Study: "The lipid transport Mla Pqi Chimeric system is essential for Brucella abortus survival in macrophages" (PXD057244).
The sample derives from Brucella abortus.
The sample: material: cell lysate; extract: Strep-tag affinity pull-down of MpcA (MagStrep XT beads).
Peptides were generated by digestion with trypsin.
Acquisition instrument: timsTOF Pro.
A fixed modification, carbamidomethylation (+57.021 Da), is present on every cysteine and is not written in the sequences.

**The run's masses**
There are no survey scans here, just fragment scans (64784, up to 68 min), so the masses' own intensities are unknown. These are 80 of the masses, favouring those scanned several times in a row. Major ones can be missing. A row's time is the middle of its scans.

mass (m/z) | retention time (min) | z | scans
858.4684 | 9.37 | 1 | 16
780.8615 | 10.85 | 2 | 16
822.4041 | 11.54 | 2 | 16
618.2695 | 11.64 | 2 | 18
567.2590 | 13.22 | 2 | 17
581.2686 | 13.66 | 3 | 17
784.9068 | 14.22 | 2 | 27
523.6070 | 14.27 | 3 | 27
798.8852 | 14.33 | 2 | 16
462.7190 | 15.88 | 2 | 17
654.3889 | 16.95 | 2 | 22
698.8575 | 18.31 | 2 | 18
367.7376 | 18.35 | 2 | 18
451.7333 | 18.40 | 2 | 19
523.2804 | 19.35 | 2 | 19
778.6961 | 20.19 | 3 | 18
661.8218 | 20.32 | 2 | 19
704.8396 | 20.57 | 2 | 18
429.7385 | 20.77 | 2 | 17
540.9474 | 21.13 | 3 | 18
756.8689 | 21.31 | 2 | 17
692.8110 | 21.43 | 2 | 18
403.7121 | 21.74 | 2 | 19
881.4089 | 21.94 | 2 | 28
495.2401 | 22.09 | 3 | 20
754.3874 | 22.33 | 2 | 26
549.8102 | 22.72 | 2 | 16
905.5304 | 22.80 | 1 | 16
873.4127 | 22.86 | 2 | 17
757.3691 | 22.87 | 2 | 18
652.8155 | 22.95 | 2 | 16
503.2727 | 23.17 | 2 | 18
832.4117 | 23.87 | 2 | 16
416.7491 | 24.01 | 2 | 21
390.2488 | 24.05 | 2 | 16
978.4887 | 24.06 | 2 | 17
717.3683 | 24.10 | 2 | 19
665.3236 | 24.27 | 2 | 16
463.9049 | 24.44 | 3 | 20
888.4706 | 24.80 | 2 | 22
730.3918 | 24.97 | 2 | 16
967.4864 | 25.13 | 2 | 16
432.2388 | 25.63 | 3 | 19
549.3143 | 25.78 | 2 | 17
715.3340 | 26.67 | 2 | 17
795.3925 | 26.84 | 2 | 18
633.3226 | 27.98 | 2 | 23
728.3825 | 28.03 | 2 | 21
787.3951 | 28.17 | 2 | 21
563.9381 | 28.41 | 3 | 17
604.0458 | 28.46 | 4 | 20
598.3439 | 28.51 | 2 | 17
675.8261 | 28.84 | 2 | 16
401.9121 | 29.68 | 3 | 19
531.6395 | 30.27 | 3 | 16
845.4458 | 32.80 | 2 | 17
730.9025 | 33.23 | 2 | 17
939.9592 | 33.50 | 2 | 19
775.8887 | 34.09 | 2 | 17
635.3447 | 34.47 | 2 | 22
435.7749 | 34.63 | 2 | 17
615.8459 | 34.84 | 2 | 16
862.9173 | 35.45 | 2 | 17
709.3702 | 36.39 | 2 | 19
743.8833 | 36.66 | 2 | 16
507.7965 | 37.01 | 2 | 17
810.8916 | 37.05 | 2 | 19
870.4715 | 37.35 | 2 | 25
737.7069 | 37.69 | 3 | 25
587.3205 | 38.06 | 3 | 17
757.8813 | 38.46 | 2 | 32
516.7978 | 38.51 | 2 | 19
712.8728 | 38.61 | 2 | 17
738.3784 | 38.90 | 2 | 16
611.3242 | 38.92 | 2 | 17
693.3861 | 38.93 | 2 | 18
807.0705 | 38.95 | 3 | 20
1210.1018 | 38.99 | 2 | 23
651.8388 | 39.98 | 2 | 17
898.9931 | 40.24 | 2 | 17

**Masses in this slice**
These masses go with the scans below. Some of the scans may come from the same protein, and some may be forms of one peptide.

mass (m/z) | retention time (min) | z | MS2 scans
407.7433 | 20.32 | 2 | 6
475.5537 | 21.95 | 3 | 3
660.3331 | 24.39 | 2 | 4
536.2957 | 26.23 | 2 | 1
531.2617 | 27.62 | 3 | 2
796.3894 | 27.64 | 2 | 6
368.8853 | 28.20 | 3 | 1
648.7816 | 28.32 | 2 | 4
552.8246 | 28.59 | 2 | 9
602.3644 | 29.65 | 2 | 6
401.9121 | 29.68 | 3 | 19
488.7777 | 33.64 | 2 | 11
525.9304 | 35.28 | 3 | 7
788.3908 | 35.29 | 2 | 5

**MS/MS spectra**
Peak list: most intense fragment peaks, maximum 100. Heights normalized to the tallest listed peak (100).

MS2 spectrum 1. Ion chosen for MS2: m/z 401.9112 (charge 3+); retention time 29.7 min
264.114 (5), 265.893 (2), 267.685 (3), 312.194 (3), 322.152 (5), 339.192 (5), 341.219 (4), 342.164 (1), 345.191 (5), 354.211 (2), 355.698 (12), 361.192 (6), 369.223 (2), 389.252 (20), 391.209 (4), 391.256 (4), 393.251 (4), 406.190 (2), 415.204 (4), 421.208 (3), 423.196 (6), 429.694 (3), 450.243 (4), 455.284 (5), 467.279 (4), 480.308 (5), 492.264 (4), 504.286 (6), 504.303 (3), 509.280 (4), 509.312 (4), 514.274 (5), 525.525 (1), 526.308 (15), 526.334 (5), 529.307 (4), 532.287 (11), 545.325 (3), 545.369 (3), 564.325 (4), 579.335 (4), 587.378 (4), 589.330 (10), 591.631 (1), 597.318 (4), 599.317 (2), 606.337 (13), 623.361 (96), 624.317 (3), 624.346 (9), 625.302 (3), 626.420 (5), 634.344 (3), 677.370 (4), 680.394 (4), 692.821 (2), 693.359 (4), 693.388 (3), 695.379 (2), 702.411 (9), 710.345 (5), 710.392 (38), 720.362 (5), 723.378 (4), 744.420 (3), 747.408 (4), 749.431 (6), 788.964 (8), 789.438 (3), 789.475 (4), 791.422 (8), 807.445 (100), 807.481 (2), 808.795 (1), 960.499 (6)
Candidates: {"IIAVPSPHLTR": 0.99}
Fragment ions: 389.252 is y3; 526.308 is y4; 623.361 is y5; 710.392 is y6; 355.698 is y6++; 807.445 is y7; 509.280 is y4-NH3; 606.337 is y5-NH3; 693.359 is y6-NH3; 789.438 is y7-H2O; 322.152 is SPH internal; 532.287 is PSPHL internal

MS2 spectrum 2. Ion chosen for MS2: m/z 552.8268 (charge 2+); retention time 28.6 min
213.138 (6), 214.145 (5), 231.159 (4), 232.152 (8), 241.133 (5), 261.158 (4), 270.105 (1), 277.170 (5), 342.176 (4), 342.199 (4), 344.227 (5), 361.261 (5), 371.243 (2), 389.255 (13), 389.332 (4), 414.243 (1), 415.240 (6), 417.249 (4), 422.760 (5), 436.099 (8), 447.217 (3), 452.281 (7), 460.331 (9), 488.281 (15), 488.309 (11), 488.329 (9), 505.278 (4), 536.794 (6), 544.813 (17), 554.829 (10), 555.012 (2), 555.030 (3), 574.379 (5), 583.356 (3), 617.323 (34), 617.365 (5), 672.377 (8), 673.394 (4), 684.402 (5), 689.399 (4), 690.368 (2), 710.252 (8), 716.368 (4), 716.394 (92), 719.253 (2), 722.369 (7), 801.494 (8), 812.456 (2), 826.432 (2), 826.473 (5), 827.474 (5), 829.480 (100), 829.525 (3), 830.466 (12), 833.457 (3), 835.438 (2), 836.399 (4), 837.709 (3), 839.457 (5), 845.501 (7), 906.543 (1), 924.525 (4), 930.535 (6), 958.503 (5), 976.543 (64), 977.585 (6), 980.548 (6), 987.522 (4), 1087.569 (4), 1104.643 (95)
Candidates: {"KFIVEAIER": 0.99}
Fragment ions: 417.249 is y3; 488.281 is y4; 617.323 is y5; 716.394 is y6; 829.480 is y7; 415.240 is y7++; 976.543 is y8; 389.255 is b3; 488.329 is b4; 617.365 is b5; 801.494 is b7; 930.535 is b8; 812.456 is y7-NH3; 371.243 is b3-H2O; 361.261 is a3; 460.331 is a4; 1104.643 is precursor; 261.158 is FI internal

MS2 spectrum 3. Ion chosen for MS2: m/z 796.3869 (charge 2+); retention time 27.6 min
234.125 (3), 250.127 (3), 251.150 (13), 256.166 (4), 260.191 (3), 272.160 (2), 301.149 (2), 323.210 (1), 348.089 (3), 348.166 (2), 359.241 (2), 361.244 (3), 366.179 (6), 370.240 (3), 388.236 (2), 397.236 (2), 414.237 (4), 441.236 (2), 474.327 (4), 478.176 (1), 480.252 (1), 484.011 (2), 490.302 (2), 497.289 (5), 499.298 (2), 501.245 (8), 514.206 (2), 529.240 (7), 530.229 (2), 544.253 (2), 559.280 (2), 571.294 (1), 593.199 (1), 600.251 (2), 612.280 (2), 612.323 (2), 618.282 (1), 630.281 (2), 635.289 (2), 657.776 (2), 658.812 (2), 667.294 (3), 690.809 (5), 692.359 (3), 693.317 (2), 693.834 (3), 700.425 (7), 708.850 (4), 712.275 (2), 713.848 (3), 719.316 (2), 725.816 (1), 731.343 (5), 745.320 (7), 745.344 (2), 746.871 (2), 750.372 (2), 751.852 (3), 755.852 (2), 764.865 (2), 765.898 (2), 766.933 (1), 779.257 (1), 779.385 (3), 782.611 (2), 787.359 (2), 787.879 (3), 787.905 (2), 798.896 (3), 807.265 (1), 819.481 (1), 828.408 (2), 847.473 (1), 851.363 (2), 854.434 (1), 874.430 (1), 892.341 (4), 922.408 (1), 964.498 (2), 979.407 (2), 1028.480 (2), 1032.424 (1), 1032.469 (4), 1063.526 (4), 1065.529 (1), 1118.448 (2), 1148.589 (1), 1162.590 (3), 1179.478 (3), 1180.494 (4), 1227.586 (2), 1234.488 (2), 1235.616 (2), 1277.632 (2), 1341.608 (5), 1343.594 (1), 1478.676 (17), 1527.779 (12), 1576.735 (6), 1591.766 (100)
Candidates: {"IHDYTDM[+15.9949]PEITLK": 0.99}
Fragment ions: 361.244 is y3; 474.327 is y4; 700.425 is y6; 847.473 is y7; 1063.526 is y9; 1341.608 is y11; 1478.676 is y12; 251.150 is b2; 366.179 is b3; 529.240 is b4; 630.281 is b5; 745.320 is b6; 892.341 is b7; 1118.448 is b9; 1162.590 is y10-CH4SO; 1277.632 is y11-CH4SO; 731.343 is y12-NH3++; 348.166 is b3-H2O; 612.280 is b5-H2O; 657.776 is b11-H2O++; 501.245 is a4; 787.879 is precursor-NH3++; 1591.766 is precursor; 441.236 is PEIT internal

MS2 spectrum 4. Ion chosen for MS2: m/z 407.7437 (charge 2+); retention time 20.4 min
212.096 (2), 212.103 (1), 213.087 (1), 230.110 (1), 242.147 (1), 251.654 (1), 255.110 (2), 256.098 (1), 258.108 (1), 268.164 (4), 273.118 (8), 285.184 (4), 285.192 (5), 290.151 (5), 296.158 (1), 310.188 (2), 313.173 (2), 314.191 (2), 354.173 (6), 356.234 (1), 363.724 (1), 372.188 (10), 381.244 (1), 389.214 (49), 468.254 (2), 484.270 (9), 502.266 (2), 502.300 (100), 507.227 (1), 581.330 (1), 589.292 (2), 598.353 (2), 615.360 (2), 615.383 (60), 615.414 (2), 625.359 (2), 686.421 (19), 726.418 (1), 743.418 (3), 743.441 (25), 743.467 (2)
Candidates: {"AGALIVDR": 0.99}
Fragment ions: 290.151 is y2; 389.214 is y3; 502.300 is y4; 251.654 is y4++; 615.383 is y5; 686.421 is y6; 743.441 is y7; 273.118 is y2-NH3; 372.188 is y3-NH3; 598.353 is y5-NH3; 726.418 is y7-NH3

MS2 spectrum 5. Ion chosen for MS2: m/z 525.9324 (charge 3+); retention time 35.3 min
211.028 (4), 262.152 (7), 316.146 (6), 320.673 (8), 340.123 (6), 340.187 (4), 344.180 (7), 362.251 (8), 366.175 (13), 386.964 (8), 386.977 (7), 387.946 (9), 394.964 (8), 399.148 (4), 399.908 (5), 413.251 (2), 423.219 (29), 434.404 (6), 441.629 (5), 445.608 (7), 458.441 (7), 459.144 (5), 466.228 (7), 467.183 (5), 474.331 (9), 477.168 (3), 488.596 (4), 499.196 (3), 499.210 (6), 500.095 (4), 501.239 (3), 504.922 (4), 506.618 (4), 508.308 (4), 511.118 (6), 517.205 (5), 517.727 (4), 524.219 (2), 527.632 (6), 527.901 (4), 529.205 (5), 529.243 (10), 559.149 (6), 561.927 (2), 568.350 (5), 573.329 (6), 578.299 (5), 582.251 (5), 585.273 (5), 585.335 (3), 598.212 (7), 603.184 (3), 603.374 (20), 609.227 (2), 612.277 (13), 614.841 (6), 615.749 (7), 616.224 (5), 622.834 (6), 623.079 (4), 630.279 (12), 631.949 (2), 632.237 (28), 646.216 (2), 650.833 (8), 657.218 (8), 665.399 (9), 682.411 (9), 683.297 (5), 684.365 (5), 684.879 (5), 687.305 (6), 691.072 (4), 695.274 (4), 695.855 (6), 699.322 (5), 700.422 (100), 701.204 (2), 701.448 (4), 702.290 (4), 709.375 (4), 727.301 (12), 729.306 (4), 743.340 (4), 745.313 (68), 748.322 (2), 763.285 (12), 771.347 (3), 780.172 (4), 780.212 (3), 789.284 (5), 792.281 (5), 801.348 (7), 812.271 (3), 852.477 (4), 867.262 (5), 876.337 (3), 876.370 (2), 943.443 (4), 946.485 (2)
Compared with scan 3, this peptide measures about 15.98 Da lighter. Shared peaks include scan 3's b3, b4, b5, b6, y4 and y6. Shifted by that mass: scan 3's b7 to 876.370.
Candidates: {"IHDYTDMPEITLK": 0.99}
Fragment ions: 474.331 is y4; 603.374 is y5; 700.422 is y6; 946.485 is y8; 366.175 is b3; 529.243 is b4; 630.279 is b5; 745.313 is b6; 876.370 is b7; 682.411 is y6-H2O; 612.277 is b5-H2O; 727.301 is b6-H2O; 340.187 is PEI internal; 344.180 is EIT internal; 517.205 is HDYT internal

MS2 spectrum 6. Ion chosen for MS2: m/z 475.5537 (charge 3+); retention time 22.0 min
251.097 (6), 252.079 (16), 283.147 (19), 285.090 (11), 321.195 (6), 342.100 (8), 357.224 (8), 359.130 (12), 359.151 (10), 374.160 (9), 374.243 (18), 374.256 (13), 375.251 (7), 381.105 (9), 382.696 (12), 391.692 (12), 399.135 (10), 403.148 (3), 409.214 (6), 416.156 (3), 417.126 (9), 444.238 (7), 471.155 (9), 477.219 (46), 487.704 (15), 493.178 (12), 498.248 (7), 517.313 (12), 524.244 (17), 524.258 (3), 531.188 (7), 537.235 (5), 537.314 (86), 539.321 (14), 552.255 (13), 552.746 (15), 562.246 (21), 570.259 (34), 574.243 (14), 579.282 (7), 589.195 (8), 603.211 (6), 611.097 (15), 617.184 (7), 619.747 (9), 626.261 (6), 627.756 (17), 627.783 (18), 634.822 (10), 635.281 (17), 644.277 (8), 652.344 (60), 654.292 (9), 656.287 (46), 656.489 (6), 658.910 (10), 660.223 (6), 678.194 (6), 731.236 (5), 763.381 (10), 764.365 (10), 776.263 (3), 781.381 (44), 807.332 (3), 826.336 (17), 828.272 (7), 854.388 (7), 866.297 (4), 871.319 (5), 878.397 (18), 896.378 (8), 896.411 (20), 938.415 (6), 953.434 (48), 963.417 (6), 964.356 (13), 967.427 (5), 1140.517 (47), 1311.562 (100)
Candidates: {"IGDWGDEDYARK": 0.99}
Fragment ions: 374.256 is y3; 537.314 is y4; 652.344 is y5; 781.381 is y6; 896.411 is y7; 953.434 is y8; 477.219 is y8++; 570.259 is y9++; 627.783 is y10++; 1311.562 is y11; 656.287 is y11++; 644.277 is b6; 357.224 is y3-NH3; 763.381 is y6-H2O; 764.365 is y6-NH3; 878.397 is y7-H2O; 626.261 is b6-H2O; 416.156 is GDWG internal; 417.126 is GDED internal

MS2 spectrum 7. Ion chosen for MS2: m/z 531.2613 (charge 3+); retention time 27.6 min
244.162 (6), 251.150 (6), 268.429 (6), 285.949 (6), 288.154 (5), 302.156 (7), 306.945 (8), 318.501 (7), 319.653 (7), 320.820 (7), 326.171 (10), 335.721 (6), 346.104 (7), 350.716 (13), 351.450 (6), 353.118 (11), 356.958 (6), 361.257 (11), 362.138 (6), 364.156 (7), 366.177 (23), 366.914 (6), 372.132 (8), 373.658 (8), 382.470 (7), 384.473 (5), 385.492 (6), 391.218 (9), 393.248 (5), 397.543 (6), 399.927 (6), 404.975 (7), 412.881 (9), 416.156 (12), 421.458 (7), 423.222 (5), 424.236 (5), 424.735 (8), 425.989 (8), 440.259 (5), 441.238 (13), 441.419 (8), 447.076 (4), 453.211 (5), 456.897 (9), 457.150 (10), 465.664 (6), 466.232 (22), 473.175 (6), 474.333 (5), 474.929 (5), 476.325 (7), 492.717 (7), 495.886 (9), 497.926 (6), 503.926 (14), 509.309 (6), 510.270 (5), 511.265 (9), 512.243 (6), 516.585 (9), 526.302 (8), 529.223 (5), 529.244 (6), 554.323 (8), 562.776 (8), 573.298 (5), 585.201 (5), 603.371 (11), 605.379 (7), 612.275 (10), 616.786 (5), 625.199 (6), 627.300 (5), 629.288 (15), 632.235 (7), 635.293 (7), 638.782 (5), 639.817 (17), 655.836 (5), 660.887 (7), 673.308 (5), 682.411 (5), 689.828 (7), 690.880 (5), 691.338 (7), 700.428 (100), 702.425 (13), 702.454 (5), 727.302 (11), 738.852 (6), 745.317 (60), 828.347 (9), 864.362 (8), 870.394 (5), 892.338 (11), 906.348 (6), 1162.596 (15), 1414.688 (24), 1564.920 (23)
Same neutral mass as scan 3, in a different charge state and at about the same time. Shared peaks include scan 3's b2, b3, b4, b6, b7, y4 and y6.
Candidates: {"IHDYTDM[+15.9949]PEITLK": 0.99}
Fragment ions: 474.333 is y4; 603.371 is y5; 700.428 is y6; 350.716 is y6++; 424.236 is y7++; 251.150 is b2; 366.177 is b3; 529.244 is b4; 745.317 is b6; 892.338 is b7; 682.411 is y6-H2O; 1162.596 is y10-CH4SO; 1414.688 is y12-CH4SO; 612.275 is b5-H2O; 727.302 is b6-H2O; 364.156 is b6-H2O++; 864.362 is a7; 416.156 is HDY internal; 441.238 is PEIT internal; 554.323 is PEITL internal

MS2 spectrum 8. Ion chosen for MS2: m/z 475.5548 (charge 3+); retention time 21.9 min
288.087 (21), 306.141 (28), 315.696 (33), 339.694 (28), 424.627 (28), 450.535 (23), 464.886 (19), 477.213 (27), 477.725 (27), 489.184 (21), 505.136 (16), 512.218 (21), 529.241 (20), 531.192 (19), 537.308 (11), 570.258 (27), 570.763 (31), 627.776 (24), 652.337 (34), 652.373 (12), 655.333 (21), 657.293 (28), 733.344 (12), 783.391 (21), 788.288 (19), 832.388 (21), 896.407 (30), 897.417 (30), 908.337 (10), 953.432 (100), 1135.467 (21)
The same precursor as scan 6 and at about the same time. Shared peaks include scan 6's y4, y5, y7, y8, y8++, y9++ and y10++.
Candidates: {"IGDWGDEDYARK": 0.99}
Fragment ions: 537.308 is y4; 652.337 is y5; 896.407 is y7; 953.432 is y8; 477.213 is y8++; 570.258 is y9++; 627.776 is y10++; 529.241 is b5; 570.763 is y9++ isotope; 897.417 is y7 isotope

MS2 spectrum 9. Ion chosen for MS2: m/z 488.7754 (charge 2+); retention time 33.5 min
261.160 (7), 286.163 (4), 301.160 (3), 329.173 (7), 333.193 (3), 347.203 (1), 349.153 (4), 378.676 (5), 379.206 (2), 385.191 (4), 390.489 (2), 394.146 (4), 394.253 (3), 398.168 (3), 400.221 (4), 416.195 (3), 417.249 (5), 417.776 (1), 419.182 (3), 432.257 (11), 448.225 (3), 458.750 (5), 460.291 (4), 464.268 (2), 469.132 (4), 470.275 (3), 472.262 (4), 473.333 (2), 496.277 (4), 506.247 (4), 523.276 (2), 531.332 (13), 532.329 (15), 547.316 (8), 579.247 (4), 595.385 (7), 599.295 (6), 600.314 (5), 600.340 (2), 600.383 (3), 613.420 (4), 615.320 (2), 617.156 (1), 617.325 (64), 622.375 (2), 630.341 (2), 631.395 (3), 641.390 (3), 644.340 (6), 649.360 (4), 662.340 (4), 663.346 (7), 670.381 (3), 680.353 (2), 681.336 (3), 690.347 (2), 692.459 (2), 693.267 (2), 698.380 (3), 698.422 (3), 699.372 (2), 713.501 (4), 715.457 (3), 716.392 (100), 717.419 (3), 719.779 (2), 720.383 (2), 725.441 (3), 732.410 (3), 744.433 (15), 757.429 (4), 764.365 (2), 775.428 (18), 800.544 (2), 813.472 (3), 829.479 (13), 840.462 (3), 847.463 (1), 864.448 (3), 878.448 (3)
Relative to scan 2, this peptide measures about 128.10 Da lighter. Shared peaks include scan 2's y3, y5, y6 and y7. Moved by the same mass: that scan's b3 to 261.160 (b2 here).
Candidates: {"FIVEAIER": 0.95}
Fragment ions: 417.249 is y3; 617.325 is y5; 716.392 is y6; 829.479 is y7; 261.160 is b2; 400.221 is y3-NH3; 470.275 is y4-H2O; 698.380 is y6-H2O; 699.372 is y6-NH3

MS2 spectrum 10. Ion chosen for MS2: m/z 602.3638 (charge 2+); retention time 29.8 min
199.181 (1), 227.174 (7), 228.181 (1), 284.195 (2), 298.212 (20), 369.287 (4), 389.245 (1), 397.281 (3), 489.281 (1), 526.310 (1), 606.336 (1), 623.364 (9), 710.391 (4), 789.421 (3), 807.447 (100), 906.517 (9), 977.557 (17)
Same neutral mass as scan 1, at another charge and at about the same time. Shared peaks include scan 1's y4, y5, y6 and y7.
Candidates: {"IIAVPSPHLTR": 0.99}
Fragment ions: 526.310 is y4; 623.364 is y5; 710.391 is y6; 807.447 is y7; 906.517 is y8; 977.557 is y9; 489.281 is y9++; 227.174 is b2; 298.212 is b3; 397.281 is b4; 606.336 is y5-NH3; 199.181 is a2; 369.287 is a4; 284.195 is IAV internal

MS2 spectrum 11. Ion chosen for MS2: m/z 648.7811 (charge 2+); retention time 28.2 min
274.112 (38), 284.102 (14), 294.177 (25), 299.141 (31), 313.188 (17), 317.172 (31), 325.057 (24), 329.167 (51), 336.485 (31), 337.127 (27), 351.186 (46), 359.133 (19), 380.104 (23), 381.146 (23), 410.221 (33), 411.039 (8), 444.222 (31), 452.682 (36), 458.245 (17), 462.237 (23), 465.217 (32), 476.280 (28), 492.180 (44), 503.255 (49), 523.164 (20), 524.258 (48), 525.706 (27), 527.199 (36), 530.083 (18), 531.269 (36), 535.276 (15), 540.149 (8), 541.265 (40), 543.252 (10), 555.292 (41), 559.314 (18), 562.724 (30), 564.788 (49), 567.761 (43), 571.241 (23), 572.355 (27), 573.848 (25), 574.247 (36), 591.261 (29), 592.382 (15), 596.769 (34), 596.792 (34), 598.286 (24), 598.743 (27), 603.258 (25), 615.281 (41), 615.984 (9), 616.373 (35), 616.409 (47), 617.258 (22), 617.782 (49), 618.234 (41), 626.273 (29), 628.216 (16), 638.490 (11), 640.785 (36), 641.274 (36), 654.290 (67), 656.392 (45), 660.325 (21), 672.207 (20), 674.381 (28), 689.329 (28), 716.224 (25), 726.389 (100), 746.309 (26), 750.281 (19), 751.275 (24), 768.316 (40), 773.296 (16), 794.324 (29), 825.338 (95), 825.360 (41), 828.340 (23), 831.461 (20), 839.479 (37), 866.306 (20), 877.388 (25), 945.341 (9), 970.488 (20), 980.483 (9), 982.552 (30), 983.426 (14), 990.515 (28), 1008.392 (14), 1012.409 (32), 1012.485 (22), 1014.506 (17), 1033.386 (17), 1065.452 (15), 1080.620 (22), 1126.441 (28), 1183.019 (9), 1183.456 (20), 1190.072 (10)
Relative to scan 6, this peptide measures about 128.09 Da lighter. Moved by the same mass: scan 6's y7 to 768.316 (y6 here), y8 to 825.338 (y7 here), y11 to 1183.456 (y10 here).
Candidates: {"IGDWGDEDYAR": 0.90}
Fragment ions: 768.316 is y6; 825.338 is y7; 1126.441 is y9; 1183.456 is y10; 773.296 is b7; 751.275 is y6-NH3; 1033.386 is b9-H2O

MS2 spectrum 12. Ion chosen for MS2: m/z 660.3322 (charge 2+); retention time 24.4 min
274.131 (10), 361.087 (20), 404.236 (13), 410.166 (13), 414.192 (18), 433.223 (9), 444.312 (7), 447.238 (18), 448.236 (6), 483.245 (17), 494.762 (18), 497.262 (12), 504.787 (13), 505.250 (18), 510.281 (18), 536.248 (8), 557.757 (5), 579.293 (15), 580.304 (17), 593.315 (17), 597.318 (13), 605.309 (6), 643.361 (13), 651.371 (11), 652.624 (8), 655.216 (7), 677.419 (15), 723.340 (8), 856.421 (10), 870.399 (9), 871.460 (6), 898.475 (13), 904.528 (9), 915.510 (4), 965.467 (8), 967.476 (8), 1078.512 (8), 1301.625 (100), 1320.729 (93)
Candidates: {"QIAHFFEHYK": 0.90}
Fragment ions: 447.238 is y3; 723.340 is y5; 870.399 is y6; 1078.512 is y8; 597.318 is b5; 433.223 is b4-NH3; 579.293 is b5-H2O

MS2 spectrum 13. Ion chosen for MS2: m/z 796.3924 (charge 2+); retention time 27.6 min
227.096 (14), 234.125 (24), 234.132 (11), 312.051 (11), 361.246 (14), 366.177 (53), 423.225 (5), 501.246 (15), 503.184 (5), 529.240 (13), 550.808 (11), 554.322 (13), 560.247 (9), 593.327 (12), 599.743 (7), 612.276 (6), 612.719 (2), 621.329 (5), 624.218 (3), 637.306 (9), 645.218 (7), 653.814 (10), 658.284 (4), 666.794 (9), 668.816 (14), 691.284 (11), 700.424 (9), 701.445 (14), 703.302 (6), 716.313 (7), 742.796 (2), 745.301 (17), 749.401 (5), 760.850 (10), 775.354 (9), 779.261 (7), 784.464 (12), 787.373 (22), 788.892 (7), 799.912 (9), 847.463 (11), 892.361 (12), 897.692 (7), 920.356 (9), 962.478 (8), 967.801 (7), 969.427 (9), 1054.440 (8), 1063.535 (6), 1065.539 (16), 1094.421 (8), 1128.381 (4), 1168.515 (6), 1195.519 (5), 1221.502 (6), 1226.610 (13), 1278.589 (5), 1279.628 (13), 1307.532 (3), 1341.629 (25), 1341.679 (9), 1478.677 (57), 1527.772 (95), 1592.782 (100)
The same neutral mass as scan 7, in a different charge state and at about the same time. Shared peaks include scan 7's b3, b4 and y6.
Candidates: {"IHDYTDM[+15.9949]PEITLK": 0.99}
Fragment ions: 361.246 is y3; 700.424 is y6; 847.463 is y7; 962.478 is y8; 1063.535 is y9; 1226.610 is y10; 1341.629 is y11; 1478.677 is y12; 366.177 is b3; 529.240 is b4; 892.361 is b7; 666.794 is b11++; 612.276 is b5-H2O; 501.246 is a4; 787.373 is precursor-H2O++; 554.322 is PEITL internal

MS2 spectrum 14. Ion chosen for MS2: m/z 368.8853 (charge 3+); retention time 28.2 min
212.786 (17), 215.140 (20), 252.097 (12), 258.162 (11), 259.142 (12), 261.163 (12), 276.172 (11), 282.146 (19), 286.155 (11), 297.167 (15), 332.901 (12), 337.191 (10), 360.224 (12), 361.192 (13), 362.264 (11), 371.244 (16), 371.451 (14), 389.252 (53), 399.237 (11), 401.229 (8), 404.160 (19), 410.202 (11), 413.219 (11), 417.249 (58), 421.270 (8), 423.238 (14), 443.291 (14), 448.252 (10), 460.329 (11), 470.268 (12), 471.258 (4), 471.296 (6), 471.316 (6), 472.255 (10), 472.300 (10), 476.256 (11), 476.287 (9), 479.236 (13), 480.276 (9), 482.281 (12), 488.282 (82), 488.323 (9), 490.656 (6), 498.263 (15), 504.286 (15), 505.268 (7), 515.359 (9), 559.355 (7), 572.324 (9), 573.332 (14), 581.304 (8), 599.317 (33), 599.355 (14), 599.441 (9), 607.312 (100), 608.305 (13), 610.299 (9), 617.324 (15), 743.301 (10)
Same neutral mass as scan 2, at another charge and at about the same time. Shared peaks include that scan's b3, b4, y3, y4 and y5.
Candidates: {"KFIVEAIER": 0.99}
Fragment ions: 417.249 is y3; 488.282 is y4; 617.324 is y5; 276.172 is b2; 389.252 is b3; 488.323 is b4; 286.155 is y2-H2O; 399.237 is y3-H2O; 470.268 is y4-H2O; 471.258 is y4-NH3; 599.317 is y5-H2O; 258.162 is b2-H2O; 259.142 is b2-NH3; 371.244 is b3-H2O; 471.296 is b4-NH3; 599.355 is b5-H2O; 460.329 is a4

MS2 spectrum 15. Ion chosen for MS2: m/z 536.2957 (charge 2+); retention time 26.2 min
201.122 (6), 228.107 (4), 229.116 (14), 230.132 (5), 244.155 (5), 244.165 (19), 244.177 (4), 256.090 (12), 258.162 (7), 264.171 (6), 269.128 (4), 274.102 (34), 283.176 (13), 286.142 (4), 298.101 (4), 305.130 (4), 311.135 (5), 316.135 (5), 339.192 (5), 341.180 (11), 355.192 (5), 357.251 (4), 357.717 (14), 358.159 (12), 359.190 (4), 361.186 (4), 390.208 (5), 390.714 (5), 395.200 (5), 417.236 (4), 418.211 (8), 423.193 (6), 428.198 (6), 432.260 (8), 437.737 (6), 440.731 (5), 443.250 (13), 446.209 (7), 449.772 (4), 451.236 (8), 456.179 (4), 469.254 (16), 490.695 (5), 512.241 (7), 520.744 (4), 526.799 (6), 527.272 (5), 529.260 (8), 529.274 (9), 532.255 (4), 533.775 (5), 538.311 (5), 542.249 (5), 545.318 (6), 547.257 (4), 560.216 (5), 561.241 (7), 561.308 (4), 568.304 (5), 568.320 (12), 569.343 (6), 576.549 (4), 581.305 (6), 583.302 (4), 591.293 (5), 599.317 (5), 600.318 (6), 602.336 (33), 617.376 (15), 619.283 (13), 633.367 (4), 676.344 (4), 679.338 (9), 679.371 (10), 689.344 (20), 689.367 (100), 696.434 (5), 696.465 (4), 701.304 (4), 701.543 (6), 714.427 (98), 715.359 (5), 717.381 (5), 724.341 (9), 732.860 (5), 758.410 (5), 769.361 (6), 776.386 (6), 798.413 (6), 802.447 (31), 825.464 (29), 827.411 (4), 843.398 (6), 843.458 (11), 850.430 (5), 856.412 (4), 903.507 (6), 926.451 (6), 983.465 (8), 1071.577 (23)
Candidates: {"DLEPGKWVK": 0.99}
Fragment ions: 432.260 is y3; 617.376 is y5; 714.427 is y6; 357.717 is y6++; 843.458 is y7; 229.116 is b2; 358.159 is b3; 512.241 is b5; 825.464 is y7-H2O; 201.122 is a2; 1071.577 is precursor; 283.176 is PGK internal; 469.254 is PGKW internal; 568.320 is PGKWV internal

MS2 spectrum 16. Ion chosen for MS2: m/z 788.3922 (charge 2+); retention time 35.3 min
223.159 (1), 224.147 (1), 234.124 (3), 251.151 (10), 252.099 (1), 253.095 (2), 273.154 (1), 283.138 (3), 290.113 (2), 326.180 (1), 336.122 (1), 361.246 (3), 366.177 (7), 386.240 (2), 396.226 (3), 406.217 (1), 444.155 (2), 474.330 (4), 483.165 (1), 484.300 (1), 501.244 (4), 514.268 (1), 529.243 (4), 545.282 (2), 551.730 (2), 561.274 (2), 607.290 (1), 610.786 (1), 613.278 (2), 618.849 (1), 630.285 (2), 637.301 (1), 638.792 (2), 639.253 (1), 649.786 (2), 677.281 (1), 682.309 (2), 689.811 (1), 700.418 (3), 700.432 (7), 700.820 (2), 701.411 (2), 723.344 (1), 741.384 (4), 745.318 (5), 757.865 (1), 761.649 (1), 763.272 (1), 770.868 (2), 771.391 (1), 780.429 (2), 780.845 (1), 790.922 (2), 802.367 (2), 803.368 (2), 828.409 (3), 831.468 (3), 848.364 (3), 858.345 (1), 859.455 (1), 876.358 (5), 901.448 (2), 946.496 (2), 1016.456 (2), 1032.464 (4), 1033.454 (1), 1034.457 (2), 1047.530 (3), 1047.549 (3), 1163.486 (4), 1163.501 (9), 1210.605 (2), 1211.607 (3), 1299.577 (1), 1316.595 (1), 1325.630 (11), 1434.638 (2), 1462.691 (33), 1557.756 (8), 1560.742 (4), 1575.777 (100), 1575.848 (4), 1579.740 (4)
Same neutral mass as scan 5, at another charge and at about the same time. The peaks in common include that scan's b3, b4, b5, b6, b7, y4 and y8.
Candidates: {"IHDYTDMPEITLK": 0.99}
Fragment ions: 361.246 is y3; 474.330 is y4; 831.468 is y7; 946.496 is y8; 1210.605 is y10; 1325.630 is y11; 1462.691 is y12; 251.151 is b2; 366.177 is b3; 529.243 is b4; 630.285 is b5; 745.318 is b6; 876.358 is b7; 551.730 is b9++; 1316.595 is b11; 858.345 is b7-H2O; 649.786 is b11-H2O++; 223.159 is a2; 501.244 is a4; 848.364 is a7; 1575.777 is precursor

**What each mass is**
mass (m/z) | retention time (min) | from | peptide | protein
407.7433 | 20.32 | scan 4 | AGALIVDR | ppa
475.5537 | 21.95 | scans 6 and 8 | IGDWGDEDYARK | ppa
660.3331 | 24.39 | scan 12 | QIAHFFEHYK | ppa
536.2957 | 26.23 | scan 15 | DLEPGKWVK | ppa
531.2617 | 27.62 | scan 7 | IHDYTDM[+15.9949]PEITLK | ppa
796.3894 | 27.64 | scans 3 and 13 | IHDYTDM[+15.9949]PEITLK | ppa
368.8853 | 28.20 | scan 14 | KFIVEAIER | ppa
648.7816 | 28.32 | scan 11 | IGDWGDEDYAR | ppa
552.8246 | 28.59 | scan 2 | KFIVEAIER | ppa
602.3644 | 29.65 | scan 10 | IIAVPSPHLTR | ppa
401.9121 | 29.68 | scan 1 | IIAVPSPHLTR | ppa
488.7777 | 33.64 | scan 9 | FIVEAIER | ppa
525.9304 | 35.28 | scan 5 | IHDYTDMPEITLK | ppa
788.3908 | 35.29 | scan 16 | IHDYTDMPEITLK | ppa

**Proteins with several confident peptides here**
- Scans 1, 2, 3, 4, 5, 6, 7, 8, 9, 10, 11, 12, 13, 14, 15 and 16: 9 peptides of Inorganic pyrophosphatase (ppa, Q57AR2). These scans cover residues 37-44, 106-116 and 121-172 of its 176 residues.